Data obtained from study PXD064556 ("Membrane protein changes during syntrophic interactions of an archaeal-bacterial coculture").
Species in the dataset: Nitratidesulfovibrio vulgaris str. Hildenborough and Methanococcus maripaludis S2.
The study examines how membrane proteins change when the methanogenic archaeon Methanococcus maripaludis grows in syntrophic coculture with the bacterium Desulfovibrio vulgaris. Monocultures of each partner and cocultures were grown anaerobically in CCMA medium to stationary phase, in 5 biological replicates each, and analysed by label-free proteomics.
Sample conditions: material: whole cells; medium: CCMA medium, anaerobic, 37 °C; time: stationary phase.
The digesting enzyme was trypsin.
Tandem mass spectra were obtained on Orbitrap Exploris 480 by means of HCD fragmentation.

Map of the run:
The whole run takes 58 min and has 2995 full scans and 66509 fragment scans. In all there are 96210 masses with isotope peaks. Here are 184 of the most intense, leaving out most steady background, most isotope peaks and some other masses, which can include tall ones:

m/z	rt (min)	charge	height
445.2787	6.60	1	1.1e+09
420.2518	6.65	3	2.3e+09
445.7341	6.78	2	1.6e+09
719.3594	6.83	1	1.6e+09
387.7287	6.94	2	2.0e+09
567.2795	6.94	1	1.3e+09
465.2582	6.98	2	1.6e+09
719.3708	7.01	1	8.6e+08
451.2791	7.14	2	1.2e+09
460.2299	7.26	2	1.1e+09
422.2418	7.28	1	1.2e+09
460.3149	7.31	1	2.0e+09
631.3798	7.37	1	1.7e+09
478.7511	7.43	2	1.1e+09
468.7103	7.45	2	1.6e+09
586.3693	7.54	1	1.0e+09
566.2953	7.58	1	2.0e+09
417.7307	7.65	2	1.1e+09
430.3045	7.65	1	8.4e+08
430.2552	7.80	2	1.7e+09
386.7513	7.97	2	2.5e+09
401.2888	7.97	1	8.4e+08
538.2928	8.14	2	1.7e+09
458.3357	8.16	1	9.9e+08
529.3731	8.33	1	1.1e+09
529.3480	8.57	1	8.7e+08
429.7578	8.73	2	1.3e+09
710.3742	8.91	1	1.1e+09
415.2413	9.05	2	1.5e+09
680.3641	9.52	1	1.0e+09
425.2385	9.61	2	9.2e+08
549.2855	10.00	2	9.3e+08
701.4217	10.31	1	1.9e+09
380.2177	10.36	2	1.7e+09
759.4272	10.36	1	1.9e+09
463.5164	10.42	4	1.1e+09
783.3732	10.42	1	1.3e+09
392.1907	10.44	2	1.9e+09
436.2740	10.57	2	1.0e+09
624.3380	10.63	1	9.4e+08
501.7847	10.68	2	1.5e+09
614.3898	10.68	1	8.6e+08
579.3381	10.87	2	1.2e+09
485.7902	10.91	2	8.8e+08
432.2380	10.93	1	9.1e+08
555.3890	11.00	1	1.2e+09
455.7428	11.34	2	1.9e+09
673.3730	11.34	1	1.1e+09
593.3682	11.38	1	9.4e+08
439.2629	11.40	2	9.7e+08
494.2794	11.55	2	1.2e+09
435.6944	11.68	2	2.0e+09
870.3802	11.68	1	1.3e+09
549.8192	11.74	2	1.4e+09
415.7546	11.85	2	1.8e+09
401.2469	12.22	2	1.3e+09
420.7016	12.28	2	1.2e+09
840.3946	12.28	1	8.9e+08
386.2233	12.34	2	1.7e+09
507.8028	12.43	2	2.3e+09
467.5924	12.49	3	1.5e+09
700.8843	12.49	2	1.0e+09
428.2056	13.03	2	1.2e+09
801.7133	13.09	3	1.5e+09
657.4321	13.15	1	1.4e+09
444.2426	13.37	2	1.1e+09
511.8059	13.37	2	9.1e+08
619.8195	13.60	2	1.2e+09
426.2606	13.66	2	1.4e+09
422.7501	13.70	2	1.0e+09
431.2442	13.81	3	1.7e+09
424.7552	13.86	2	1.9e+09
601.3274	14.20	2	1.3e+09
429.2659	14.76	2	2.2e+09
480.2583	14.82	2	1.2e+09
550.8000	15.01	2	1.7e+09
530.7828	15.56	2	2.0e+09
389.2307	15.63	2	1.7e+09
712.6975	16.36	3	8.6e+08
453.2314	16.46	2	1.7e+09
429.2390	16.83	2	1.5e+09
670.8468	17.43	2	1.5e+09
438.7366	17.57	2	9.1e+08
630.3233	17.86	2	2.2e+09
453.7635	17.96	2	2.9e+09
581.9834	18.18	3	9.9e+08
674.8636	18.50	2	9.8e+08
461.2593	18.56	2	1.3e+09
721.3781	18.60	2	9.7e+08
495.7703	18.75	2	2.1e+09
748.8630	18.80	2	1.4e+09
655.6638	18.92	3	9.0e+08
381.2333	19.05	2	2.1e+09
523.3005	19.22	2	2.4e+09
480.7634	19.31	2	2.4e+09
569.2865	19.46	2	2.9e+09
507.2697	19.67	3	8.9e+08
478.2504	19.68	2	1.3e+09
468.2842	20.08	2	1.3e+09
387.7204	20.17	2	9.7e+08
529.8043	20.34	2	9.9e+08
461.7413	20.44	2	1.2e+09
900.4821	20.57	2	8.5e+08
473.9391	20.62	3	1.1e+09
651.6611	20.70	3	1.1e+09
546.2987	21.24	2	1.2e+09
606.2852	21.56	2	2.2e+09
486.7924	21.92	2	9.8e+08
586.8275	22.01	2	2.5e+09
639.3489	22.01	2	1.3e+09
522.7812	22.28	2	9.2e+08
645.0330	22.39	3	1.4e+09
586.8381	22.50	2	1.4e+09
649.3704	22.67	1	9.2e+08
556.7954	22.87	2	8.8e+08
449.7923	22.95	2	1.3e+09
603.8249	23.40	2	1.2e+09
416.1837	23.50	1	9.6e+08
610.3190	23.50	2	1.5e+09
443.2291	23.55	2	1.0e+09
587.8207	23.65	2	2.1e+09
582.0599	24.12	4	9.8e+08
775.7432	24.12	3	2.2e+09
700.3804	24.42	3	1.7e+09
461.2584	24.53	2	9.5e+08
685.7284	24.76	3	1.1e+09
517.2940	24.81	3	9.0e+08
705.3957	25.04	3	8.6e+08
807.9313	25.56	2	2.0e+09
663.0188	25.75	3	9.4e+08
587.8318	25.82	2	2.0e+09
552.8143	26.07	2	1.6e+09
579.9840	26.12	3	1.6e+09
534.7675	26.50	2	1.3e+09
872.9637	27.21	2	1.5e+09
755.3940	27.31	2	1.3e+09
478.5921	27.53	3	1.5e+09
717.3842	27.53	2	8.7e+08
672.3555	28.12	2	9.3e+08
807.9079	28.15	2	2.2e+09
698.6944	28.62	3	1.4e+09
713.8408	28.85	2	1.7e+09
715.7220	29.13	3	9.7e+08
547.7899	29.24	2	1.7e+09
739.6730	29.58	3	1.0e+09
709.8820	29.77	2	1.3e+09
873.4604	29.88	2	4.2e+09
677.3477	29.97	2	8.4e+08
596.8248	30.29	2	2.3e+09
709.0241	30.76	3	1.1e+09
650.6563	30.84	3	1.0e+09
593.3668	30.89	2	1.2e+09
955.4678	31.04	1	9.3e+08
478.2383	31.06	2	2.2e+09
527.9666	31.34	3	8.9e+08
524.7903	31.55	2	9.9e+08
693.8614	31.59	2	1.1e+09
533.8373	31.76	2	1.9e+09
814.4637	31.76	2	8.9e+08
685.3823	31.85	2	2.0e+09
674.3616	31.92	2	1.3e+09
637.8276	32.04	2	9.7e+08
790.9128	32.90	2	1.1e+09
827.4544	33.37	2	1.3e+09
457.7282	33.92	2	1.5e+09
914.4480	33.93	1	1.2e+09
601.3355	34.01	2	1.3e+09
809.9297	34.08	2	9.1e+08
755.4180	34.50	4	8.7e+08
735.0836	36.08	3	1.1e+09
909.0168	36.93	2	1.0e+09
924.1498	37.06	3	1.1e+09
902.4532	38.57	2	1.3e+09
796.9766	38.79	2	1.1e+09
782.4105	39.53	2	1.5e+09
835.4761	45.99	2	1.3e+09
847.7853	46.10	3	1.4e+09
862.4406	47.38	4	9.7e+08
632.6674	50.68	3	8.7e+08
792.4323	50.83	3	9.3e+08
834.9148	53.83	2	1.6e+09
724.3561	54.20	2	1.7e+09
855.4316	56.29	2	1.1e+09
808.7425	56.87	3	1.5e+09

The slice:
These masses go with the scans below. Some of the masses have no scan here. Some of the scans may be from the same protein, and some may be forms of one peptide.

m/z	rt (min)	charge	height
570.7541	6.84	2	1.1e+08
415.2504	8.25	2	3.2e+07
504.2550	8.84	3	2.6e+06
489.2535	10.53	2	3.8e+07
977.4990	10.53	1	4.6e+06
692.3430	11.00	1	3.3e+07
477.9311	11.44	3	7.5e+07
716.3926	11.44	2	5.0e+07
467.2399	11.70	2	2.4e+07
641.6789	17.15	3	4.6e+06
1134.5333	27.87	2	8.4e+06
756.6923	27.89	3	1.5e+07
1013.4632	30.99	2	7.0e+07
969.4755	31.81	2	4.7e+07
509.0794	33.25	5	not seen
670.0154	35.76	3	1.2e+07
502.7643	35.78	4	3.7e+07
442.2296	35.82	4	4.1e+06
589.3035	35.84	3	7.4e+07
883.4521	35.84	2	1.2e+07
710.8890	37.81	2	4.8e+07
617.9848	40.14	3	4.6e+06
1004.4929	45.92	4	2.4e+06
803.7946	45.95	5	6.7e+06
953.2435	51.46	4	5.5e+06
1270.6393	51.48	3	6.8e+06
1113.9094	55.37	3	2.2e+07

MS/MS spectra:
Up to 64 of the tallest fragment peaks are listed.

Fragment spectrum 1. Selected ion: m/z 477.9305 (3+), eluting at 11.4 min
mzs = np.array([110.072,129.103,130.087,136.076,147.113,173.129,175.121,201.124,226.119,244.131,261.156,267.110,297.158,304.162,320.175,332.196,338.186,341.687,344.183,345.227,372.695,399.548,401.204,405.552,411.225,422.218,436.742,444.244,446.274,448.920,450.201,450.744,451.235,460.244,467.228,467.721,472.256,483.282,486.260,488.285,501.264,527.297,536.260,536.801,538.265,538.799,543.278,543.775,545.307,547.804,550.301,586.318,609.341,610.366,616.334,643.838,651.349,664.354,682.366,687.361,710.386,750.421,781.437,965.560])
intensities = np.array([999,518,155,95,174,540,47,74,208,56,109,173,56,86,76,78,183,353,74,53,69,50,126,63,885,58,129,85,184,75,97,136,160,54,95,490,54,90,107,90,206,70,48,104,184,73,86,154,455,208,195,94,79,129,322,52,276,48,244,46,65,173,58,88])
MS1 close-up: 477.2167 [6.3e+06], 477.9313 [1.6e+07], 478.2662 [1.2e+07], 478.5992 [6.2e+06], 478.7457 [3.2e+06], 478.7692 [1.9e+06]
Possible identities:
1. SLHEALVHGGVANK (0.99)
Source protein: CTP synthase (pyrG, Q72BL2, Nitratidesulfovibrio vulgaris)
Peaks accounted for:
147.113: y(1)+
261.156: y(2)+
332.196: y(3)+
488.285: y(5)+
545.307: y(6)+
682.366: y(7)+
341.687: y(7)++
781.437: y(8)+
965.560: y(10)+
483.282: y(10)++
547.804: y(11)++
616.334: y(12)++
411.225: y(12)+++
448.920: y(13)+++
201.124: b(2)+
338.186: b(3)+
467.228: b(4)+
538.265: b(5)+
651.349: b(6)+
750.421: b(7)+
444.244: b(8)++
501.264: b(10)++
586.318: b(12)++
129.103: y(1)-H2O+
130.087: y(1)-NH3+
244.131: y(2)-NH3+
538.799: y(11)-H2O++
320.175: b(3)-H2O+
173.129: a(2)+
472.256: prec-NH3+++
267.110: int HE
451.235: int LHEA
110.072: H immonium
Probable co-eluting peptide: EDTYTVAR/2 at m/z 477.73, with y(1)+ 175.121, y(3)+ 345.227, y(4)+ 446.274, y(5)+ 609.341, y(6)+ 710.386

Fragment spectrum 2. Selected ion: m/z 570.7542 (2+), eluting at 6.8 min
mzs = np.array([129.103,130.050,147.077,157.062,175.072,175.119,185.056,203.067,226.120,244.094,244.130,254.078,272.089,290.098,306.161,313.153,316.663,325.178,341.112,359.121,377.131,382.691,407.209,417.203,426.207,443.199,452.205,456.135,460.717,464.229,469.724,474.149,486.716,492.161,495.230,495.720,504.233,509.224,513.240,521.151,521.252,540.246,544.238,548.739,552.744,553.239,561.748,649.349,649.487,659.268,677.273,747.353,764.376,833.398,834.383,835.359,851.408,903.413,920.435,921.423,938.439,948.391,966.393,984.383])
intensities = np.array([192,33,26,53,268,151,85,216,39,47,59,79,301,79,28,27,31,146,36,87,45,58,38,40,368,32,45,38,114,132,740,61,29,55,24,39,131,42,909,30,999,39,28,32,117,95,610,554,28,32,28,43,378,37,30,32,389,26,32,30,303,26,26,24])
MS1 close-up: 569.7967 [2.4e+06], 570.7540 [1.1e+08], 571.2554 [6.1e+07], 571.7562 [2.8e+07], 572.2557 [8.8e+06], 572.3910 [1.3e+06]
Possible identities:
1. DSSSDKGGTMR (0.99)
Source protein: CTP synthase (pyrG, Q72BL2, Nitratidesulfovibrio vulgaris)
Peaks accounted for:
175.119: y(1)+
306.161: y(2)+
407.209: y(3)+
464.229: y(4)+
521.252: y(5)+
649.349: y(6)+
325.178: y(6)++
764.376: y(7)+
382.691: y(7)++
851.408: y(8)+
426.207: y(8)++
938.439: y(9)+
469.724: y(9)++
513.240: y(10)++
203.067: b(2)+
290.098: b(3)+
377.131: b(4)+
492.161: b(5)+
677.273: b(7)+
966.393: b(10)+
316.663: y(6)-NH3++
747.353: y(7)-NH3+
833.398: y(8)-H2O+
834.383: y(8)-NH3+
417.203: y(8)-H2O++
920.435: y(9)-H2O+
460.717: y(9)-H2O++
185.056: b(2)-H2O+
272.089: b(3)-H2O+
359.121: b(4)-H2O+
474.149: b(5)-H2O+
659.268: b(7)-H2O+
175.072: a(2)+
561.748: prec-H2O++
244.130: int DK

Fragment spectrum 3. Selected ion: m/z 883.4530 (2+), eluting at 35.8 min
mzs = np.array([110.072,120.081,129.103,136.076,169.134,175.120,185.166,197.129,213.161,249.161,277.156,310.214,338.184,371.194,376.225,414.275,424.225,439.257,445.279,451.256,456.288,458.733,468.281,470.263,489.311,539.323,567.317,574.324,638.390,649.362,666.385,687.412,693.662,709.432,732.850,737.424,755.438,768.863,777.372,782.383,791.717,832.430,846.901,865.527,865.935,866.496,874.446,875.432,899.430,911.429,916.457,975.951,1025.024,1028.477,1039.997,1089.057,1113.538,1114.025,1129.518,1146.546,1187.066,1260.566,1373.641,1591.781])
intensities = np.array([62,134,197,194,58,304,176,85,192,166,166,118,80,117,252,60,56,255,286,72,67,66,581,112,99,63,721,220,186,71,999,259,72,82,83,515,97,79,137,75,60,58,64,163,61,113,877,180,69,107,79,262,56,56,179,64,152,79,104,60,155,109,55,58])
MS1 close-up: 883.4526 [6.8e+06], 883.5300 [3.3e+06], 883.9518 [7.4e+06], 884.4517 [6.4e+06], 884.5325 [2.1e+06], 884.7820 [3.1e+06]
Possible identities:
1. VIYLMTEWFDHRR (0.99)
Source protein: CTP synthase (pyrG, Q72BL2, Nitratidesulfovibrio vulgaris)
Peaks accounted for:
175.120: y(1)+
468.281: y(3)+
916.457: y(6)+
458.733: y(6)++
1146.546: y(8)+
777.372: y(11)++
213.161: b(2)+
376.225: b(3)+
489.311: b(4)+
1591.781: b(12)+
451.256: y(3)-NH3+
899.430: y(6)-NH3+
1028.477: y(7)-NH3+
1129.518: y(8)-NH3+
1260.566: y(9)-NH3+
1373.641: y(10)-NH3+
768.863: y(11)-NH3++
832.430: b(7)-H2O+
185.166: a(2)+
874.446: prec-H2O++
110.072: H immonium
120.081: F immonium
136.076: Y immonium

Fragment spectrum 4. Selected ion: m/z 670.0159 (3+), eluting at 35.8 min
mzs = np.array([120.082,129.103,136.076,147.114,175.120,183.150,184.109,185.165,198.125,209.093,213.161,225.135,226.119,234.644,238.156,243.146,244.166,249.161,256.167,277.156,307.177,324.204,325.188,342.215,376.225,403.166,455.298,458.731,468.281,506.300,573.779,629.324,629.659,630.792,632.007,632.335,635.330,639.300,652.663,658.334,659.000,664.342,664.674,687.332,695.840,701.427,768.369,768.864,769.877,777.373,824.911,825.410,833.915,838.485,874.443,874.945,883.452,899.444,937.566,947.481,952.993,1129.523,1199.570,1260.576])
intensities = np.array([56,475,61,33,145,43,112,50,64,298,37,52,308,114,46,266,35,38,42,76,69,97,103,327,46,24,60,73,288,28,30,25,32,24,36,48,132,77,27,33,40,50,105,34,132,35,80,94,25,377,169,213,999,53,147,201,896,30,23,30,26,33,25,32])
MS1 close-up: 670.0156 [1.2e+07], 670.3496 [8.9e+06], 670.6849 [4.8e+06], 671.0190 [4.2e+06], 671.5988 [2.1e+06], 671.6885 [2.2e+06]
Compared with scan 3, this peptide measures about 242.13 Da heavier. The peaks in common include scan 3's y(1)+, y(3)+, y(6)++ and y(11)++. Shifted by that mass: that scan's b(2)+ to 455.298 (b(4)+ here).
Possible identities:
1. NKVIYLMTEWFDHRR (0.99)
Source protein: CTP synthase (pyrG, Q72BL2, Nitratidesulfovibrio vulgaris)
Peaks accounted for:
175.120: y(1)+
468.281: y(3)+
234.644: y(3)++
458.731: y(6)++
573.779: y(8)++
639.300: y(9)++
695.840: y(10)++
777.373: y(11)++
833.915: y(12)++
883.452: y(13)++
243.146: b(2)+
342.215: b(3)+
455.298: b(4)+
1129.523: y(8)-NH3+
687.332: y(10)-NH3++
768.369: y(11)-H2O++
768.864: y(11)-NH3++
824.911: y(12)-H2O++
874.443: y(13)-H2O++
225.135: b(2)-H2O+
226.119: b(2)-NH3+
324.204: b(3)-H2O+
325.188: b(3)-NH3+
664.342: prec-NH3+++
185.165: int VI-CO
213.161: int VI
249.161: int IY-CO
277.156: int IY
376.225: int VIY
120.082: F immonium
136.076: Y immonium
664.674: prec-NH3+++ isotope
825.410: y(12)-H2O++ isotope
874.945: y(13)-H2O++ isotope

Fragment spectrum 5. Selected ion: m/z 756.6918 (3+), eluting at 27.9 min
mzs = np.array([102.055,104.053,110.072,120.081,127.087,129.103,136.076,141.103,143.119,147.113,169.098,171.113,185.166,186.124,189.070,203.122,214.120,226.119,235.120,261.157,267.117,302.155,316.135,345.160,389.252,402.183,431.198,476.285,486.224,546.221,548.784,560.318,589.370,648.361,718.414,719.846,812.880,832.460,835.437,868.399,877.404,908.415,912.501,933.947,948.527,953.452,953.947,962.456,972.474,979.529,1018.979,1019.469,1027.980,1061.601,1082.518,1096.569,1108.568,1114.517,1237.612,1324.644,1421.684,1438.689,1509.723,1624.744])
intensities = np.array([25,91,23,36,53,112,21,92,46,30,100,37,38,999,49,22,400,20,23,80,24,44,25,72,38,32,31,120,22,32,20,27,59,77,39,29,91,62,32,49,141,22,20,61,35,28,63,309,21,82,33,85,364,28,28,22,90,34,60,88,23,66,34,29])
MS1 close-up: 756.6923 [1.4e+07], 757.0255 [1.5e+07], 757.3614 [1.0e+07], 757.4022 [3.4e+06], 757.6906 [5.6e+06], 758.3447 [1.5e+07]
Possible identities:
1. NVMGLEDANSEEFNELSKNK (0.99)
Source protein: CTP synthase (pyrG, Q72BL2, Nitratidesulfovibrio vulgaris)
Peaks accounted for:
147.113: y(1)+
261.157: y(2)+
389.252: y(3)+
476.285: y(4)+
589.370: y(5)+
718.414: y(6)+
832.460: y(7)+
979.529: y(8)+
1108.568: y(9)+
1237.612: y(10)+
1324.644: y(11)+
1438.689: y(12)+
719.846: y(12)++
1509.723: y(13)+
1624.744: y(14)+
812.880: y(14)++
877.404: y(15)++
933.947: y(16)++
962.456: y(17)++
1027.980: y(18)++
214.120: b(2)+
345.160: b(3)+
402.183: b(4)+
129.103: y(1)-H2O+
868.399: y(15)-H2O++
953.452: y(17)-H2O++
953.947: y(17)-NH3++
1018.979: y(18)-H2O++
1019.469: y(18)-NH3++
186.124: a(2)+
143.119: int GL-CO
171.113: int GL
189.070: int MG
302.155: int MGL
431.198: int MGLE
102.055: E immonium
104.053: M immonium
120.081: F immonium

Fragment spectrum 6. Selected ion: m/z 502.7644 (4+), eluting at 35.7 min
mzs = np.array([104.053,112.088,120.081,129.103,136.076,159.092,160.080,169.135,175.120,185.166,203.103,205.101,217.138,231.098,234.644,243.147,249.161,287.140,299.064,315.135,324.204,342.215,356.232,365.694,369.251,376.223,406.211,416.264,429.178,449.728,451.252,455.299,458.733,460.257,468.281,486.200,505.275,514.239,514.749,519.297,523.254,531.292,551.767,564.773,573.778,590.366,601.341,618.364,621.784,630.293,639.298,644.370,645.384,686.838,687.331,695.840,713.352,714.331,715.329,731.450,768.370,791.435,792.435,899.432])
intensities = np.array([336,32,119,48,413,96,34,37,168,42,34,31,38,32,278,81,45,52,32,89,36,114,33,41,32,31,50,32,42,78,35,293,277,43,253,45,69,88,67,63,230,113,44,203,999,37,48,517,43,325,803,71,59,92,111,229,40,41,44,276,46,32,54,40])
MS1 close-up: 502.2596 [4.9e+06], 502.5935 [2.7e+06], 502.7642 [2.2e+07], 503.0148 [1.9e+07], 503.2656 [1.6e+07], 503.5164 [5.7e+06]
Same neutral mass as scan 4, at another charge and at about the same time. Recurring here: scan 4's b(4)+, y(1)+, y(3)+, y(3)++, y(6)++, y(8)++, y(9)++ and y(10)++.
Possible identities:
1. NKVIYLMTEWFDHRR (0.99)
Source protein: CTP synthase (pyrG, Q72BL2, Nitratidesulfovibrio vulgaris)
Peaks accounted for:
175.120: y(1)+
468.281: y(3)+
234.644: y(3)++
365.694: y(5)++
458.733: y(6)++
523.254: y(7)++
573.778: y(8)++
639.298: y(9)++
695.840: y(10)++
243.147: b(2)+
342.215: b(3)+
455.299: b(4)+
618.364: b(5)+
731.450: b(6)+
451.252: y(3)-NH3+
899.432: y(6)-NH3+
449.728: y(6)-H2O++
564.773: y(8)-H2O++
630.293: y(9)-H2O++
686.838: y(10)-H2O++
687.331: y(10)-NH3++
768.370: y(11)-H2O++
324.204: b(3)-H2O+
601.341: b(5)-NH3+
590.366: a(5)+
203.103: int TE-CO
231.098: int TE
376.223: int VIY
104.053: M immonium
112.088: R-NH3 immonium
120.081: F immonium
136.076: Y immonium
159.092: W immonium

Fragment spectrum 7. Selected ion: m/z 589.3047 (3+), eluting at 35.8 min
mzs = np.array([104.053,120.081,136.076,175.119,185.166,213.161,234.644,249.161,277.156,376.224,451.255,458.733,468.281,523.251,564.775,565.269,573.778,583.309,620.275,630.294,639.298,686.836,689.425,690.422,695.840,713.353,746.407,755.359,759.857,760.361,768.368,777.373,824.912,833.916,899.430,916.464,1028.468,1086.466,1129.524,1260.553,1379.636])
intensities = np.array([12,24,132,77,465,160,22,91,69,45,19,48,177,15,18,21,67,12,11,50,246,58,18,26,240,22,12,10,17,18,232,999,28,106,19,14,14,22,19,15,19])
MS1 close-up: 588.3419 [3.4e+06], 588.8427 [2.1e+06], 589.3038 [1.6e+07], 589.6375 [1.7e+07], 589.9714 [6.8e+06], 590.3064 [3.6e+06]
Same neutral mass as scan 3, at another charge and at about the same time. The peaks in common include scan 3's b(2)+, b(3)+, y(1)+, y(3)+, y(6)+, y(6)++ and y(11)++.
Possible identities:
1. VIYLMTEWFDHRR (0.99)
Source protein: CTP synthase (pyrG, Q72BL2, Nitratidesulfovibrio vulgaris)
Peaks accounted for:
175.119: y(1)+
468.281: y(3)+
234.644: y(3)++
583.309: y(4)+
916.464: y(6)+
458.733: y(6)++
523.251: y(7)++
573.778: y(8)++
639.298: y(9)++
695.840: y(10)++
777.373: y(11)++
833.916: y(12)++
213.161: b(2)+
376.224: b(3)+
451.255: y(3)-NH3+
713.353: y(5)-NH3+
899.430: y(6)-NH3+
1028.468: y(7)-NH3+
1129.524: y(8)-NH3+
564.775: y(8)-H2O++
565.269: y(8)-NH3++
1260.553: y(9)-NH3+
630.294: y(9)-H2O++
686.836: y(10)-H2O++
768.368: y(11)-H2O++
824.912: y(12)-H2O++
185.166: a(2)+
249.161: int IY-CO
277.156: int IY
104.053: M immonium
120.081: F immonium
136.076: Y immonium

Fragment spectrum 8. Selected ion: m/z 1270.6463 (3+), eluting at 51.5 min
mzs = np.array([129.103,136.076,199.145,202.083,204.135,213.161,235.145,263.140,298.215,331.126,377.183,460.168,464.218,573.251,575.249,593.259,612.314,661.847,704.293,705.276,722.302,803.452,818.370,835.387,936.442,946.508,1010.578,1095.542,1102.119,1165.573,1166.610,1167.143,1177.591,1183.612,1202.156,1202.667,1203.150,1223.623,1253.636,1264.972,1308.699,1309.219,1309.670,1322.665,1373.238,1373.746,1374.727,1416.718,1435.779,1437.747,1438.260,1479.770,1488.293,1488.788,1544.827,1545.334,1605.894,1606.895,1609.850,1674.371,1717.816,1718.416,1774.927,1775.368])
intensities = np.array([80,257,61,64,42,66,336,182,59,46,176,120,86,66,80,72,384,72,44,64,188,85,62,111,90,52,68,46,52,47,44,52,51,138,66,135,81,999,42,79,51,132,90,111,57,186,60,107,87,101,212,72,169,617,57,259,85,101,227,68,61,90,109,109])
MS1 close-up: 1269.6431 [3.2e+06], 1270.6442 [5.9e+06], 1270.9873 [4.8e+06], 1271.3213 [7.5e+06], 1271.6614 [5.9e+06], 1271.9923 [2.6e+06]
Possible identities:
1. YVNSEEITEENVAEALKGLDGILVPGGFGYRGVEGK (0.90)
Source protein: CTP synthase (pyrG, Q72BL2, Nitratidesulfovibrio vulgaris)
Peaks accounted for:
204.135: y(2)+
1223.623: y(12)+
612.314: y(12)++
661.847: y(13)++
1435.779: y(14)+
1605.894: y(16)+
803.452: y(16)++
1102.119: y(22)++
1202.156: y(24)++
1373.238: y(27)++
1437.747: y(28)++
1488.293: y(29)++
1544.827: y(30)++
263.140: b(2)+
377.183: b(3)+
464.218: b(4)+
593.259: b(5)+
722.302: b(6)+
835.387: b(7)+
936.442: b(8)+
129.103: y(1)-H2O+
1479.770: y(29)-NH3++
575.249: b(5)-H2O+
704.293: b(6)-H2O+
705.276: b(6)-NH3+
818.370: b(7)-NH3+
235.145: a(2)+
1264.972: prec-NH3+++
202.083: int NS
213.161: int LV
331.126: int NSE
460.168: int NSEE
136.076: Y immonium
1202.667: y(24)++ isotope
1438.260: y(28)++ isotope
1606.895: y(16)+ isotope

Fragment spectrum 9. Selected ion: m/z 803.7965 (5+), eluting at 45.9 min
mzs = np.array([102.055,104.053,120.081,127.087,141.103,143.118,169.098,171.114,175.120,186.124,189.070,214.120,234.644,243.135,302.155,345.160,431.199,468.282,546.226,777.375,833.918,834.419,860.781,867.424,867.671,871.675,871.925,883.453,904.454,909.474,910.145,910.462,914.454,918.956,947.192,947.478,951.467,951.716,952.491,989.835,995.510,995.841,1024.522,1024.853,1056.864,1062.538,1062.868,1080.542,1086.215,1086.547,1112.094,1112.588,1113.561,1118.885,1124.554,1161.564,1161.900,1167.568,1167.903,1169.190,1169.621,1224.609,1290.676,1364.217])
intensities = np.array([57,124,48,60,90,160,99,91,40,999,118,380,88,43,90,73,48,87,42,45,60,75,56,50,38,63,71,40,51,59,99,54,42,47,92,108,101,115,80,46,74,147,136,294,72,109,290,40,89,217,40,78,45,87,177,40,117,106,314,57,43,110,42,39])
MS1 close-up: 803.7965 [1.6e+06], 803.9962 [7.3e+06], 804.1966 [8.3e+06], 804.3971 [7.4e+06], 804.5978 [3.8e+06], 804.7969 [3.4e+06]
Against scan 6, the neutral mass is about 2006.92 Da heavier. Recurring here: scan 6's y(1)+, y(3)+ and y(3)++.
Possible identities:
1. NVMGLEDANSEEFNELSKNKVIYLMTEWFDHRR (0.99)
Source protein: CTP synthase (pyrG, Q72BL2, Nitratidesulfovibrio vulgaris)
Peaks accounted for:
175.120: y(1)+
468.282: y(3)+
234.644: y(3)++
777.375: y(11)++
833.918: y(12)++
883.453: y(13)++
1112.094: y(17)++
909.474: y(21)+++
952.491: y(22)+++
995.510: y(23)+++
1024.522: y(24)+++
1062.538: y(25)+++
1086.215: y(26)+++
1124.554: y(27)+++
1167.568: y(28)+++
214.120: b(2)+
345.160: b(3)+
186.124: a(2)+
143.118: int GL-CO
171.114: int GL
189.070: int MG
243.135: int LE
302.155: int MGL
431.199: int MGLE
102.055: E immonium
104.053: M immonium
120.081: F immonium
834.419: y(12)++ isotope
995.841: y(23)+++ isotope
1024.853: y(24)+++ isotope
1062.868: y(25)+++ isotope
1086.547: y(26)+++ isotope
1112.588: y(17)++ isotope
1167.903: y(28)+++ isotope

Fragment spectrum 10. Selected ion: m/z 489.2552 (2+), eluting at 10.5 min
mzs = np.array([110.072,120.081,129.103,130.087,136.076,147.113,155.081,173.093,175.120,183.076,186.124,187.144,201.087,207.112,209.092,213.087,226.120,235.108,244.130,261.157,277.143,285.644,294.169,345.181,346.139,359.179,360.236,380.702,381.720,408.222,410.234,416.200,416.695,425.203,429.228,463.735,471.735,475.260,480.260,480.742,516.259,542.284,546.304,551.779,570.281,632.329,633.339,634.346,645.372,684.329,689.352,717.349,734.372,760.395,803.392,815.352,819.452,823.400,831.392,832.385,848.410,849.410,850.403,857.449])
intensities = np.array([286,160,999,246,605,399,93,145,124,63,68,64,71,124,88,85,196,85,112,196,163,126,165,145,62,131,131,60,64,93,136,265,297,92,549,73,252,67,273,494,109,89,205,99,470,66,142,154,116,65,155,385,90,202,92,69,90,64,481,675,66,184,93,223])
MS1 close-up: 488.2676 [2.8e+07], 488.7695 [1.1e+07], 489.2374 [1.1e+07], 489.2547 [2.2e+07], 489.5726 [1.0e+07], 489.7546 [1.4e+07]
Possible identities:
1. HRFEFNK (0.98)
Source protein: CTP synthase (pyrG, Q72BL2, Nitratidesulfovibrio vulgaris)
Peaks accounted for:
147.113: y(1)+
261.157: y(2)+
408.222: y(3)+
294.169: b(2)+
570.281: b(4)+
285.644: b(4)++
717.349: b(5)+
359.179: b(5)++
831.392: b(6)+
416.200: b(6)++
129.103: y(1)-H2O+
130.087: y(1)-NH3+
244.130: y(2)-NH3+
277.143: b(2)-NH3+
542.284: a(4)+
689.352: a(5)+
803.392: a(6)+
480.742: prec-NH3++
110.072: H immonium
120.081: F immonium
Probable co-eluting peptide: EAYASSPDVADKGR/3 at m/z 489.24, with y(1)+ 175.120, b(2)+ 201.087, y(3)+ 360.236, y(5)+ 546.304, y(6)+ 645.372, y(7)+ 760.395, y(8)+ 857.449

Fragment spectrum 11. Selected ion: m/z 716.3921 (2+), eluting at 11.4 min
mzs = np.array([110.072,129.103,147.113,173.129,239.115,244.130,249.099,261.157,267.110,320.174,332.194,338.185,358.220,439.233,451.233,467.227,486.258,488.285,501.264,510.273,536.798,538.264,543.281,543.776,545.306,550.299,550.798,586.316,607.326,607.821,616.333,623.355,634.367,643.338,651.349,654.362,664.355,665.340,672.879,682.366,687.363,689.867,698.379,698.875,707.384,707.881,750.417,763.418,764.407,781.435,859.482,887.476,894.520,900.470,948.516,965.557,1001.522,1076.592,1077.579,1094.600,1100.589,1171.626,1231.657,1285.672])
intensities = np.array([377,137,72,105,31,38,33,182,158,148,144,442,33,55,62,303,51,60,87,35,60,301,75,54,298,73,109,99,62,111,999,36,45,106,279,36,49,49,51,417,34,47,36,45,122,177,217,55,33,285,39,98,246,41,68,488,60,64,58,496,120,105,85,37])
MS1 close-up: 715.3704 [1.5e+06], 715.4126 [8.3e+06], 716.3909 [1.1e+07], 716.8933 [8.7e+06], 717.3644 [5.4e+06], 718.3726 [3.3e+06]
The same neutral mass as scan 1, in a different charge state and at about the same time. Recurring here: scan 1's y(2)+, y(3)+, y(5)+, y(6)+, y(7)+, y(8)+, y(10)+ and y(12)++.
Possible identities:
1. SLHEALVHGGVANK (0.99)
Source protein: CTP synthase (pyrG, Q72BL2, Nitratidesulfovibrio vulgaris)
Peaks accounted for:
147.113: y(1)+
261.157: y(2)+
332.194: y(3)+
488.285: y(5)+
545.306: y(6)+
682.366: y(7)+
781.435: y(8)+
894.520: y(9)+
965.557: y(10)+
1094.600: y(11)+
1231.657: y(12)+
616.333: y(12)++
672.879: y(13)++
338.185: b(3)+
467.227: b(4)+
538.264: b(5)+
651.349: b(6)+
750.417: b(7)+
887.476: b(8)+
1001.522: b(10)+
501.264: b(10)++
1100.589: b(11)+
550.798: b(11)++
1171.626: b(12)+
586.316: b(12)++
1285.672: b(13)+
643.338: b(13)++
129.103: y(1)-H2O+
244.130: y(2)-NH3+
665.340: y(7)-NH3+
764.407: y(8)-NH3+
1076.592: y(11)-H2O+
1077.579: y(11)-NH3+
607.326: y(12)-H2O++
607.821: y(12)-NH3++
320.174: b(3)-H2O+
173.129: a(2)+
439.233: a(4)+
510.273: a(5)+
623.355: a(6)+
859.482: a(8)+
707.384: prec-H2O++
707.881: prec-NH3++
239.115: int HE-CO
249.099: int HE-H2O
267.110: int HE
451.233: int LHEA
110.072: H immonium

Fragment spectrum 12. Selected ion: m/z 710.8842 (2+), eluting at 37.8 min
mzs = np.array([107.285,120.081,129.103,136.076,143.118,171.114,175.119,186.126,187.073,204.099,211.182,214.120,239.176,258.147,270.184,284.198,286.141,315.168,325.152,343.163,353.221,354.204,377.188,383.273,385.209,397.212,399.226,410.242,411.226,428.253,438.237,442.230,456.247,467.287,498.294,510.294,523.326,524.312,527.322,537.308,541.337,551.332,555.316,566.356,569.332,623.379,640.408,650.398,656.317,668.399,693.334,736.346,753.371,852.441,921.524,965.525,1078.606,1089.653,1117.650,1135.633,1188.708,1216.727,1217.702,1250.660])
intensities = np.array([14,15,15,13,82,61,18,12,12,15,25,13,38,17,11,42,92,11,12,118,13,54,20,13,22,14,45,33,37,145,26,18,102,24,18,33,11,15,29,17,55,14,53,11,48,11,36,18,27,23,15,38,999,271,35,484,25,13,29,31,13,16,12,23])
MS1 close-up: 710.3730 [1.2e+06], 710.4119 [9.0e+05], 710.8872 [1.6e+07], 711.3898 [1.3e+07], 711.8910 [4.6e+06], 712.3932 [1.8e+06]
Possible identities:
1. GLDGILVPGGFGYR (0.99)
Source protein: CTP synthase (pyrG, Q72BL2, Nitratidesulfovibrio vulgaris)
Peaks accounted for:
175.119: y(1)+
656.317: y(6)+
753.371: y(7)+
377.188: y(7)++
852.441: y(8)+
965.525: y(9)+
1078.606: y(10)+
1135.633: y(11)+
1250.660: y(12)+
171.114: b(2)+
286.141: b(3)+
343.163: b(4)+
456.247: b(5)+
569.332: b(6)+
668.399: b(7)+
736.346: y(7)-NH3+
325.152: b(4)-H2O+
438.237: b(5)-H2O+
143.118: a(2)+
258.147: a(3)+
315.168: a(4)+
428.253: a(5)+
541.337: a(6)+
640.408: a(7)+
284.198: int GIL
399.226: int LDGI
120.081: F immonium
136.076: Y immonium

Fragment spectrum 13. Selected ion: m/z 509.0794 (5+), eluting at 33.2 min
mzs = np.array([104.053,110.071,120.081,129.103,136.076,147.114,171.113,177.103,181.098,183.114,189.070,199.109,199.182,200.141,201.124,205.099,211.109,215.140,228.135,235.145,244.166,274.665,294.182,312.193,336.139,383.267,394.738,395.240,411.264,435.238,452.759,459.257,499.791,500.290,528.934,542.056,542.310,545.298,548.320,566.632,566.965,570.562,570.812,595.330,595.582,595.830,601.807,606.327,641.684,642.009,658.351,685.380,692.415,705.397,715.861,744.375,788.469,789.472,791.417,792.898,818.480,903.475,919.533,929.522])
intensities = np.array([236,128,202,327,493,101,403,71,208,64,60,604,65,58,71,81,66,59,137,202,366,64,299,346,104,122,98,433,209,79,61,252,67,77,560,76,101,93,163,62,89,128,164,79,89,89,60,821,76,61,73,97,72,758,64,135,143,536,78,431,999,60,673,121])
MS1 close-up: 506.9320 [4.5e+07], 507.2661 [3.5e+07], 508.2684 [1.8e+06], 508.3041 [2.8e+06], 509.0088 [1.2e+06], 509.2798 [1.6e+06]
Possible identities:
1. YVDLKEAYKSLHEALVHGGVANK (0.60)
Source protein: CTP synthase (pyrG, Q72BL2, Nitratidesulfovibrio vulgaris), if the peptide is right
Peaks accounted for:
147.114: y(1)+
545.298: y(6)+
641.684: y(18)+++
129.103: y(1)-H2O+
715.861: b(12)-NH3++
235.145: a(2)+
110.071: H immonium
136.076: Y immonium

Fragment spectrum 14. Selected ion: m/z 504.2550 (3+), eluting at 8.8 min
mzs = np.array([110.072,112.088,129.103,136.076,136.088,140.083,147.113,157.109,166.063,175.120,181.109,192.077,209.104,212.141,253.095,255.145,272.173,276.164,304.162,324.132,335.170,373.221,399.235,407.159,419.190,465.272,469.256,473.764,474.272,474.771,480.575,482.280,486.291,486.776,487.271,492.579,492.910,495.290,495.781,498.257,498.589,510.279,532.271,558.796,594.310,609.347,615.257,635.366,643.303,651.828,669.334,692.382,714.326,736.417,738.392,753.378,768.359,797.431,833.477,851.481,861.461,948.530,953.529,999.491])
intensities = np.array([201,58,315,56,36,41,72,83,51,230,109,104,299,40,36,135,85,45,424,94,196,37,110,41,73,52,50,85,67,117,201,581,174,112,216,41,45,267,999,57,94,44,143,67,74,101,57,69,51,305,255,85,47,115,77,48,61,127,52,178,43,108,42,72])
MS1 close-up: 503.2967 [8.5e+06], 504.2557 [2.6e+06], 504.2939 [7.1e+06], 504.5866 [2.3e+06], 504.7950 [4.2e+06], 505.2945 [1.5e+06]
Possible identities:
1. AHDAYGVKHIDER (0.99)
Source protein: CTP synthase (pyrG, Q72BL2, Nitratidesulfovibrio vulgaris)
Peaks accounted for:
175.120: y(1)+
304.162: y(2)+
419.190: y(3)+
532.271: y(4)+
669.334: y(5)+
335.170: y(5)++
797.431: y(6)+
953.529: y(8)+
558.796: y(9)++
594.310: y(10)++
651.828: y(11)++
480.575: y(12)+++
209.104: b(2)+
324.132: b(3)+
615.257: b(6)+
714.326: b(7)+
157.109: y(1)-H2O+
181.109: a(2)+
407.159: int DAYG
110.072: H immonium
112.088: R-NH3 immonium
136.076: Y immonium
Probable co-eluting peptide: RIEVHTPR/2 at m/z 504.29, with y(2)+ 272.173, y(3)+ 373.221, b(3)+ 399.235, y(4)+ 510.279, y(5)+ 609.347, b(5)+ 635.366, b(6)+ 736.417, y(6)+ 738.392, y(7)+ 851.481

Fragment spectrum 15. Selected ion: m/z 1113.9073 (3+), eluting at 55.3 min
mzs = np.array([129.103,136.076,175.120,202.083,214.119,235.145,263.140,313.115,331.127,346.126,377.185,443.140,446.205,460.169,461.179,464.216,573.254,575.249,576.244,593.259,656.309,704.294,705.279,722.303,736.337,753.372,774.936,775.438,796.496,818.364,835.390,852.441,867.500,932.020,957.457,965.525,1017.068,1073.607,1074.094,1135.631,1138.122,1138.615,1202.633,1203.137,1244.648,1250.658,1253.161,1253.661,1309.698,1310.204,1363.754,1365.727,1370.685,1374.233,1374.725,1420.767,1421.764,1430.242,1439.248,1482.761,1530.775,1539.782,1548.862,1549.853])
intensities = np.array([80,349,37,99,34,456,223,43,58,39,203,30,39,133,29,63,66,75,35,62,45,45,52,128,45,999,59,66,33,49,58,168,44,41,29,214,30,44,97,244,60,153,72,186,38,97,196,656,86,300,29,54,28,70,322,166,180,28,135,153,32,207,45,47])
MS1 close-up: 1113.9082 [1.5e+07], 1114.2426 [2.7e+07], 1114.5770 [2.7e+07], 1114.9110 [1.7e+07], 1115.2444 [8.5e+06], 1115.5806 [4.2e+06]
Against scan 8, this peptide measures about 470.22 Da lighter. The peaks in common include that scan's b(2)+, b(3)+, b(4)+, b(5)+, b(6)+ and b(7)+. Moved by the same mass, divided by the ion's charge: that scan's y(27)++ to 1138.122 (y(22)++ here), y(28)++ to 1202.633 (y(23)++ here), y(29)++ to 1253.161 (y(24)++ here), y(30)++ to 1309.698 (y(25)++ here).
Possible identities:
1. YVNSEEITEENVAEALKGLDGILVPGGFGYR (0.99)
Source protein: CTP synthase (pyrG, Q72BL2, Nitratidesulfovibrio vulgaris)
Peaks accounted for:
175.120: y(1)+
753.372: y(7)+
852.441: y(8)+
965.525: y(9)+
1135.631: y(11)+
1250.658: y(12)+
1363.754: y(13)+
1420.767: y(14)+
1548.862: y(15)+
774.936: y(15)++
1138.122: y(22)++
1202.633: y(23)++
1253.161: y(24)++
1309.698: y(25)++
1374.233: y(26)++
263.140: b(2)+
377.185: b(3)+
464.216: b(4)+
593.259: b(5)+
722.303: b(6)+
835.390: b(7)+
1430.242: y(27)-NH3++
1530.775: y(29)-NH3++
446.205: b(4)-H2O+
575.249: b(5)-H2O+
704.294: b(6)-H2O+
705.279: b(6)-NH3+
818.364: b(7)-NH3+
235.145: a(2)+
202.083: int NS
214.119: int VN
313.115: int NSE-H2O
331.127: int NSE
346.126: int SEE
460.169: int NSEE
136.076: Y immonium
775.438: y(15)++ isotope
1138.615: y(22)++ isotope
1203.137: y(23)++ isotope
1421.764: y(14)+ isotope
1549.853: y(15)+ isotope

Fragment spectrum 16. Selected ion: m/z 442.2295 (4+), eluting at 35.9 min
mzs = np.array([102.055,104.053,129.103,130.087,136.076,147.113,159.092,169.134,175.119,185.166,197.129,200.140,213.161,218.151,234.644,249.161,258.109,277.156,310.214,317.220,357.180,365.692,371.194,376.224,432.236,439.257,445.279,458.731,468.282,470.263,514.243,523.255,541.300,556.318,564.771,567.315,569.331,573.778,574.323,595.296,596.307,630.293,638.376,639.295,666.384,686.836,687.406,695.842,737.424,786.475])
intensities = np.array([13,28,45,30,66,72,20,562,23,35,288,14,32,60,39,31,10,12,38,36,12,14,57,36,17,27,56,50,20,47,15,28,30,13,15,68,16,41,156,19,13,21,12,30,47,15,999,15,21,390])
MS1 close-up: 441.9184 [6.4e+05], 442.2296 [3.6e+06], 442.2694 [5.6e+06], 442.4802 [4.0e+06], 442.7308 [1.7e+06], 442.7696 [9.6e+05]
Same neutral mass as scan 3, in a different charge state and at about the same time. The peaks in common include that scan's b(2)+, b(3)+, y(1)+, y(3)+ and y(6)++.
Possible identities:
1. VIYLMTEWFDHRR (0.90)
Source protein: CTP synthase (pyrG, Q72BL2, Nitratidesulfovibrio vulgaris)
Peaks accounted for:
175.119: y(1)+
468.282: y(3)+
234.644: y(3)++
365.692: y(5)++
458.731: y(6)++
523.255: y(7)++
573.778: y(8)++
639.295: y(9)++
695.842: y(10)++
213.161: b(2)+
376.224: b(3)+
357.180: y(5)-NH3++
564.771: y(8)-H2O++
630.293: y(9)-H2O++
686.836: y(10)-H2O++
185.166: a(2)+
102.055: E immonium
104.053: M immonium
136.076: Y immonium
159.092: W immonium

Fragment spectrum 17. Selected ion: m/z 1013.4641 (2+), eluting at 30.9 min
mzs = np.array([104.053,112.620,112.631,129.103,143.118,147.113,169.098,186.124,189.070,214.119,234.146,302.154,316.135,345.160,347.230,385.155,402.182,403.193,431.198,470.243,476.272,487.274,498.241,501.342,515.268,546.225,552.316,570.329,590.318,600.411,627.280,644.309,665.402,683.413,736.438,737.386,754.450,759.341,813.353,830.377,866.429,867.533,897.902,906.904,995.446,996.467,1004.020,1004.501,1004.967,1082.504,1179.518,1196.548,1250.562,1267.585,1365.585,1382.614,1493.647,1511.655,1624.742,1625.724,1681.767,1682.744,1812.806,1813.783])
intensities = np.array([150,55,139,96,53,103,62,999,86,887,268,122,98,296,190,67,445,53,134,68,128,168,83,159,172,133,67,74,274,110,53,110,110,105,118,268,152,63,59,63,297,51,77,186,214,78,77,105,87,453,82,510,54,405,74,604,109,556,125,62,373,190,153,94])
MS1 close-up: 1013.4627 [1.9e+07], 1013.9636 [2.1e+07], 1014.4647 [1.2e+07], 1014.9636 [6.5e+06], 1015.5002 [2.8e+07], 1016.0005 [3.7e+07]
Against scan 5, this peptide measures about 242.14 Da lighter. Recurring here: scan 5's b(2)+, b(3)+, b(4)+ and y(1)+. Shifted by that mass: that scan's y(4)+ to 234.146 (y(2)+ here), y(5)+ to 347.230 (y(3)+ here), y(6)+ to 476.272 (y(4)+ here), y(7)+ to 590.318 (y(5)+ here), y(8)+ to 737.386 (y(6)+ here).
Possible identities:
1. NVMGLEDANSEEFNELSK (0.99)
Source protein: CTP synthase (pyrG, Q72BL2, Nitratidesulfovibrio vulgaris)
Peaks accounted for:
147.113: y(1)+
234.146: y(2)+
347.230: y(3)+
476.272: y(4)+
590.318: y(5)+
737.386: y(6)+
866.429: y(7)+
1082.504: y(9)+
1196.548: y(10)+
1267.585: y(11)+
1382.614: y(12)+
1511.655: y(13)+
1624.742: y(14)+
1681.767: y(15)+
1812.806: y(16)+
906.904: y(16)++
214.119: b(2)+
345.160: b(3)+
402.182: b(4)+
515.268: b(5)+
644.309: b(6)+
759.341: b(7)+
830.377: b(8)+
129.103: y(1)-H2O+
1179.518: y(10)-NH3+
1250.562: y(11)-NH3+
1365.585: y(12)-NH3+
1493.647: y(13)-H2O+
897.902: y(16)-H2O++
385.155: b(4)-NH3+
498.241: b(5)-NH3+
627.280: b(6)-NH3+
813.353: b(8)-NH3+
186.124: a(2)+
487.274: a(5)+
189.070: int MG
302.154: int MGL
431.198: int MGLE
104.053: M immonium

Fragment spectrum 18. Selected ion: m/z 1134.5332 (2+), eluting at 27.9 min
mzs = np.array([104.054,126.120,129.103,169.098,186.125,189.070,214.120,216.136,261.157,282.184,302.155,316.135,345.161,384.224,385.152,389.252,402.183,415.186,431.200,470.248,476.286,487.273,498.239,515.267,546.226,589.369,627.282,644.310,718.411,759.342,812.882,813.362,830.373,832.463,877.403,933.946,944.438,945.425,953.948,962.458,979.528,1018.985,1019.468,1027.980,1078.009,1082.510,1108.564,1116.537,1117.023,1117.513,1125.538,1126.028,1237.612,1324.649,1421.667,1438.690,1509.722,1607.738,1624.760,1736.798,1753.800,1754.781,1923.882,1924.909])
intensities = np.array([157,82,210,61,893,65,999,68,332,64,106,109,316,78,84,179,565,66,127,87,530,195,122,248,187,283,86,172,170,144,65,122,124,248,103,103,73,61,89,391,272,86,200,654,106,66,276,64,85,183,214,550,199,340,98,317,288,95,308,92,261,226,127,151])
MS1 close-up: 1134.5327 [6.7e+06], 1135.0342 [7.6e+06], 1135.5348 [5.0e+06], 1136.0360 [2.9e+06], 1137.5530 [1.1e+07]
Same neutral mass as scan 5, at another charge and at about the same time. Shared peaks include that scan's y(12)+, y(13)+, y(14)+, y(14)++, y(15)++, y(16)++, y(17)++ and y(18)++.
Possible identities:
1. NVMGLEDANSEEFNELSKNK (0.99)
Source protein: CTP synthase (pyrG, Q72BL2, Nitratidesulfovibrio vulgaris)
Peaks accounted for:
261.157: y(2)+
389.252: y(3)+
476.286: y(4)+
589.369: y(5)+
718.411: y(6)+
832.463: y(7)+
979.528: y(8)+
1108.564: y(9)+
1237.612: y(10)+
1324.649: y(11)+
1438.690: y(12)+
1509.722: y(13)+
1624.760: y(14)+
812.882: y(14)++
1753.800: y(15)+
877.403: y(15)++
933.946: y(16)++
1923.882: y(17)+
962.458: y(17)++
1027.980: y(18)++
214.120: b(2)+
345.161: b(3)+
402.183: b(4)+
515.267: b(5)+
644.310: b(6)+
759.342: b(7)+
830.373: b(8)+
129.103: y(1)-H2O+
1421.667: y(12)-NH3+
1607.738: y(14)-NH3+
953.948: y(17)-NH3++
1019.468: y(18)-NH3++
385.152: b(4)-NH3+
498.239: b(5)-NH3+
627.282: b(6)-NH3+
186.125: a(2)+
487.273: a(5)+
1125.538: prec-H2O++
1126.028: prec-NH3++
189.070: int MG
216.136: int SK
302.155: int MGL
415.186: int GLED
431.200: int MGLE
104.054: M immonium

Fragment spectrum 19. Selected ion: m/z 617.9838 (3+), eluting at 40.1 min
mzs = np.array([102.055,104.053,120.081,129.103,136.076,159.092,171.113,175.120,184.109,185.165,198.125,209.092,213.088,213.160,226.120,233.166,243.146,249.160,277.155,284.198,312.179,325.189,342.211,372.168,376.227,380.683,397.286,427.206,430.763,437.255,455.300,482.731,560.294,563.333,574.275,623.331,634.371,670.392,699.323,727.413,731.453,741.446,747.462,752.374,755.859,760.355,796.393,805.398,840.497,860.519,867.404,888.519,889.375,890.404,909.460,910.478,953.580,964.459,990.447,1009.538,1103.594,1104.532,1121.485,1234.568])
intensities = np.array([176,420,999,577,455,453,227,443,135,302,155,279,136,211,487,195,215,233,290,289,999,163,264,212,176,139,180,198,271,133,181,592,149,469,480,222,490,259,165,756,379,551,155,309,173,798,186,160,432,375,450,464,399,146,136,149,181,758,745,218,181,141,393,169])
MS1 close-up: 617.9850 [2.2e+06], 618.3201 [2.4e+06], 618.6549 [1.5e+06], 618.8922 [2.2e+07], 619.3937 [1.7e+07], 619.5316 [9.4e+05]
Relative to scan 4, the neutral mass is about 156.10 Da lighter. Recurring here: scan 4's b(2)+, b(3)+, b(4)+ and y(1)+. Moved by the same mass, divided by the ion's charge: that scan's y(3)+ to 312.179 (y(2)+ here), y(6)++ to 380.683 (y(5)++ here), y(11)++ to 699.323 (y(10)++ here), y(12)++ to 755.859 (y(11)++ here), y(13)++ to 805.398 (y(12)++ here).
Possible identities:
1. NKVIYLMTEWFDHR (0.99)
Source protein: CTP synthase (pyrG, Q72BL2, Nitratidesulfovibrio vulgaris)
Peaks accounted for:
175.120: y(1)+
312.179: y(2)+
427.206: y(3)+
574.275: y(4)+
760.355: y(5)+
380.683: y(5)++
990.447: y(7)+
1121.485: y(8)+
1234.568: y(9)+
699.323: y(10)++
755.859: y(11)++
805.398: y(12)++
243.146: b(2)+
342.211: b(3)+
455.300: b(4)+
731.453: b(6)+
372.168: y(5)-NH3++
796.393: y(12)-H2O++
226.120: b(2)-NH3+
325.189: b(3)-NH3+
185.165: int VI-CO
213.160: int VI
249.160: int IY-CO
277.155: int IY
376.227: int VIY
102.055: E immonium
104.053: M immonium
120.081: F immonium
136.076: Y immonium
159.092: W immonium
Probable co-eluting peptide: FGRLPLGFPDEWVYR/3 at m/z 617.99, with y(3)+ 437.255, y(4)+ 623.331, b(7)+ 741.446, y(5)+ 752.374, y(6)+ 867.404, y(7)+ 964.459

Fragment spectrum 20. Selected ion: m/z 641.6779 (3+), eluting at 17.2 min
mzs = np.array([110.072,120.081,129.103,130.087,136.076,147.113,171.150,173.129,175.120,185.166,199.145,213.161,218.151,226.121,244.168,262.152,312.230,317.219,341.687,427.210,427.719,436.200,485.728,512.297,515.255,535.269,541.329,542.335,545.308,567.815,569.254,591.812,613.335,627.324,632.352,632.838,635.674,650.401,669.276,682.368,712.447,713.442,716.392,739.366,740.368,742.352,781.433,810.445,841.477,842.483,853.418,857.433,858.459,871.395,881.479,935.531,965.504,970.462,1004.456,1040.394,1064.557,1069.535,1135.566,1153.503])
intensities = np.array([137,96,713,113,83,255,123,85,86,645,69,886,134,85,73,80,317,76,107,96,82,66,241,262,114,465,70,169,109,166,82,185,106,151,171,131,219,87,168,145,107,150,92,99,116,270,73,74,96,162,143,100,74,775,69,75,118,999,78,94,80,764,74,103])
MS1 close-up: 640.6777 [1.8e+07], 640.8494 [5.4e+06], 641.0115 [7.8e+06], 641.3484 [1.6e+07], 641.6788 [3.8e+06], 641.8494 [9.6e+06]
Against scan 1, the neutral mass is about 491.24 Da heavier. The peaks in common include that scan's y(1)+, y(6)+, y(7)+, y(7)++ and y(8)+.
Possible identities:
1. EAYKSLHEALVHGGVANK (0.90)
Source protein: CTP synthase (pyrG, Q72BL2, Nitratidesulfovibrio vulgaris)
Peaks accounted for:
147.113: y(1)+
545.308: y(6)+
682.368: y(7)+
341.687: y(7)++
781.433: y(8)+
716.392: y(14)++
515.255: b(9)++
129.103: y(1)-H2O+
130.087: y(1)-NH3+
635.674: prec-H2O+++
110.072: H immonium
136.076: Y immonium

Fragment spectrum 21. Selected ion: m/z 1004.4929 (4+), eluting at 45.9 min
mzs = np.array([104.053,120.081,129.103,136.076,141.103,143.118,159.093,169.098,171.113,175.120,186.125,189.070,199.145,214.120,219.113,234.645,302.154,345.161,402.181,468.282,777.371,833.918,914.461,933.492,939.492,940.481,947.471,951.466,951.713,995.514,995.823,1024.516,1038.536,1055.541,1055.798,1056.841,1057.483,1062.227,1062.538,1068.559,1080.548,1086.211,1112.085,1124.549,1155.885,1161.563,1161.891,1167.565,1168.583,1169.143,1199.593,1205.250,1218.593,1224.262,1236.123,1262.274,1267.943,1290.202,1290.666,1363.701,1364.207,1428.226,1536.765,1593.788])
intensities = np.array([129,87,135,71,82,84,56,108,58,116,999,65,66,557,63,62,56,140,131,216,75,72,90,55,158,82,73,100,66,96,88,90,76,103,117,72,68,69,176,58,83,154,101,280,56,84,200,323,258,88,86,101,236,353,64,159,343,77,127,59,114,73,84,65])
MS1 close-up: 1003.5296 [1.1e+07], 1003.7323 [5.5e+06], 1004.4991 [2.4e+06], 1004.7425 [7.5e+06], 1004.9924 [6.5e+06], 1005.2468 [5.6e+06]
Same neutral mass as scan 9, in a different charge state and at about the same time. Recurring here: that scan's y(11)++, y(12)++, y(17)++, y(24)+++, y(25)+++, y(26)+++, y(27)+++ and y(28)+++.
Possible identities:
1. NVMGLEDANSEEFNELSKNKVIYLMTEWFDHRR (0.99)
Source protein: CTP synthase (pyrG, Q72BL2, Nitratidesulfovibrio vulgaris)
Peaks accounted for:
175.120: y(1)+
468.282: y(3)+
234.645: y(3)++
777.371: y(11)++
833.918: y(12)++
1068.559: y(16)++
1112.085: y(17)++
1363.701: y(21)++
1428.226: y(22)++
1024.516: y(24)+++
1062.538: y(25)+++
1086.211: y(26)+++
1124.549: y(27)+++
1167.565: y(28)+++
1205.250: y(29)+++
1224.262: y(30)+++
1267.943: y(31)+++
214.120: b(2)+
345.161: b(3)+
402.181: b(4)+
186.125: a(2)+
143.118: int GL-CO
171.113: int GL
189.070: int MG
302.154: int MGL
104.053: M immonium
120.081: F immonium
136.076: Y immonium
159.093: W immonium
1364.207: y(21)++ isotope

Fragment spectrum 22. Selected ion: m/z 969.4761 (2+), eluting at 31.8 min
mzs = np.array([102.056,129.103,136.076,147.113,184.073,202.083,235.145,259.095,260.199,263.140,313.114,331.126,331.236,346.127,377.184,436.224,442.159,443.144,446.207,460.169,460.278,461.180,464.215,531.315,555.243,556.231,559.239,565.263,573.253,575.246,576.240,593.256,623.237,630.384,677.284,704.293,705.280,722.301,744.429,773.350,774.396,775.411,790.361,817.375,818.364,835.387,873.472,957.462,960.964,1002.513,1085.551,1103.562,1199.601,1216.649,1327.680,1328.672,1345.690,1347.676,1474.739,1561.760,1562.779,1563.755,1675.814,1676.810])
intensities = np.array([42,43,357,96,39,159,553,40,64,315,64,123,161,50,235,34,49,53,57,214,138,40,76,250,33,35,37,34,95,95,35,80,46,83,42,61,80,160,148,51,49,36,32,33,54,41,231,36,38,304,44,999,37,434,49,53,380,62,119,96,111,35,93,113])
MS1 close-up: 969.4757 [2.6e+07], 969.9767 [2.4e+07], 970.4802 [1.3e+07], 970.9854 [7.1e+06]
Against scan 15, the neutral mass is about 1401.76 Da lighter. Recurring here: that scan's b(2)+, b(3)+, b(4)+, b(5)+, b(6)+ and b(7)+.
Possible identities:
1. YVNSEEITEENVAEALK (0.99)
Source protein: CTP synthase (pyrG, Q72BL2, Nitratidesulfovibrio vulgaris)
Peaks accounted for:
147.113: y(1)+
260.199: y(2)+
331.236: y(3)+
460.278: y(4)+
531.315: y(5)+
630.384: y(6)+
744.429: y(7)+
873.472: y(8)+
1002.513: y(9)+
1103.562: y(10)+
1216.649: y(11)+
1345.690: y(12)+
1474.739: y(13)+
1561.760: y(14)+
1675.814: y(15)+
263.140: b(2)+
377.184: b(3)+
464.215: b(4)+
593.256: b(5)+
722.301: b(6)+
835.387: b(7)+
129.103: y(1)-H2O+
1085.551: y(10)-H2O+
1327.680: y(12)-H2O+
1328.672: y(12)-NH3+
446.207: b(4)-H2O+
575.246: b(5)-H2O+
704.293: b(6)-H2O+
705.280: b(6)-NH3+
817.375: b(7)-H2O+
818.364: b(7)-NH3+
235.145: a(2)+
436.224: a(4)+
565.263: a(5)+
960.964: prec-NH3++
184.073: int NS-H2O
202.083: int NS
259.095: int EE
313.114: int NSE-H2O
331.126: int NSE
346.127: int SEE
460.169: int NSEE
102.056: E immonium
136.076: Y immonium
1676.810: y(15)+ isotope

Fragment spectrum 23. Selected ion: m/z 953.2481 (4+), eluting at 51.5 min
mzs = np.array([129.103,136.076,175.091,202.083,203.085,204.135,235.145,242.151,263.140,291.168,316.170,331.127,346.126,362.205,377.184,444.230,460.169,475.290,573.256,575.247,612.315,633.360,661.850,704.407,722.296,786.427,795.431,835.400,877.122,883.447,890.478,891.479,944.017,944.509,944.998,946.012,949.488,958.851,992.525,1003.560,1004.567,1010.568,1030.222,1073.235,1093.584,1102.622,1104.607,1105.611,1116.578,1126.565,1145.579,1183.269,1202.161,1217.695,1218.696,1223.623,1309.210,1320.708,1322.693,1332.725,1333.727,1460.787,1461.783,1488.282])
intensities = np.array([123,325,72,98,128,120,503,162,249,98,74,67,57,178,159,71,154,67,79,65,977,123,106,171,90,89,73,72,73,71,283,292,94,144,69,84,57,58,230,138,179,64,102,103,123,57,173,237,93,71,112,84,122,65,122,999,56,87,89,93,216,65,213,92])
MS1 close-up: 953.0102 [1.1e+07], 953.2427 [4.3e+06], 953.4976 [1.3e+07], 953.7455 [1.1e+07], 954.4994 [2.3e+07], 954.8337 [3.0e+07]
The same neutral mass as scan 8, at another charge and at about the same time. The peaks in common include that scan's b(3)+, b(6)+, y(2)+, y(12)+, y(12)++, y(13)++, y(24)++ and y(29)++.
Possible identities:
1. YVNSEEITEENVAEALKGLDGILVPGGFGYRGVEGK (0.90)
Source protein: CTP synthase (pyrG, Q72BL2, Nitratidesulfovibrio vulgaris)
Peaks accounted for:
204.135: y(2)+
1126.565: y(11)+
1223.623: y(12)+
612.315: y(12)++
1322.693: y(13)+
661.850: y(13)++
946.012: y(19)++
1202.161: y(24)++
958.851: y(28)+++
1488.282: y(29)++
992.525: y(29)+++
1030.222: y(30)+++
1073.235: y(31)+++
1183.269: y(34)+++
263.140: b(2)+
377.184: b(3)+
722.296: b(6)+
129.103: y(1)-H2O+
575.247: b(5)-H2O+
235.145: a(2)+
202.083: int NS
331.127: int NSE
346.126: int SEE
460.169: int NSEE
136.076: Y immonium
Probable co-eluting peptide: AMLQQDLTLWASAIASGK/2 at m/z 952.51, with b(2)+ 203.085, y(3)+ 291.168, b(3)+ 316.170, y(4)+ 362.205, b(4)+ 444.230, y(5)+ 475.290, y(7)+ 633.360, y(9)+ 890.478, y(10)+ 1003.560, y(11)+ 1104.607, y(12)+ 1217.695, y(13)+ 1332.725, y(14)+ 1460.787

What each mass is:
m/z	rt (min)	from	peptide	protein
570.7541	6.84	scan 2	DSSSDKGGTMR	pyrG
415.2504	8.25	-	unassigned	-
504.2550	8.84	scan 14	AHDAYGVKHIDER	pyrG
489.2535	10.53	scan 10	HRFEFNK	pyrG
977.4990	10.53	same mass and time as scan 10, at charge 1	HRFEFNK	pyrG
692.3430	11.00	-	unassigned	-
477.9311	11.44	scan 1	SLHEALVHGGVANK	pyrG
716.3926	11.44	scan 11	SLHEALVHGGVANK	pyrG
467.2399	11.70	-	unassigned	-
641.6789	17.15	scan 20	EAYKSLHEALVHGGVANK	pyrG
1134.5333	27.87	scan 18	NVMGLEDANSEEFNELSKNK	pyrG
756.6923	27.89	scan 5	NVMGLEDANSEEFNELSKNK	pyrG
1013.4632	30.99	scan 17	NVMGLEDANSEEFNELSK	pyrG
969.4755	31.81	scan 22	YVNSEEITEENVAEALK	pyrG
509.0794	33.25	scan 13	YVDLKEAYKSLHEALVHGGVANK (uncertain)	pyrG, if the peptide is right
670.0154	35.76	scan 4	NKVIYLMTEWFDHRR	pyrG
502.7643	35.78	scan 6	NKVIYLMTEWFDHRR	pyrG
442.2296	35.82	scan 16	VIYLMTEWFDHRR	pyrG
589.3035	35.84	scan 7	VIYLMTEWFDHRR	pyrG
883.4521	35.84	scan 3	VIYLMTEWFDHRR	pyrG
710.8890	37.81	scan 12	GLDGILVPGGFGYR	pyrG
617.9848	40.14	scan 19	NKVIYLMTEWFDHR	pyrG
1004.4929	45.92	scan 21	NVMGLEDANSEEFNELSKNKVIYLMTEWFDHRR	pyrG
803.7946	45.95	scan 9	NVMGLEDANSEEFNELSKNKVIYLMTEWFDHRR	pyrG
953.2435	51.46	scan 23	YVNSEEITEENVAEALKGLDGILVPGGFGYRGVEGK	pyrG
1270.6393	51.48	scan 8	YVNSEEITEENVAEALKGLDGILVPGGFGYRGVEGK	pyrG
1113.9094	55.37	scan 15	YVNSEEITEENVAEALKGLDGILVPGGFGYR	pyrG

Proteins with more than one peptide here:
- Scans 1, 2, 3, 4, 5, 6, 7, 8, 9, 10, 11, 12, 14, 15, 16, 17, 18, 19, 20, 21, 22 and 23: 15 peptides of CTP synthase (pyrG, Q72BL2, Nitratidesulfovibrio vulgaris). These scans cover residues 304-321, 328-363, 394-426, 433-443, 457-469 and 472-478 of its 547 residues. Scan 13 may belong here too.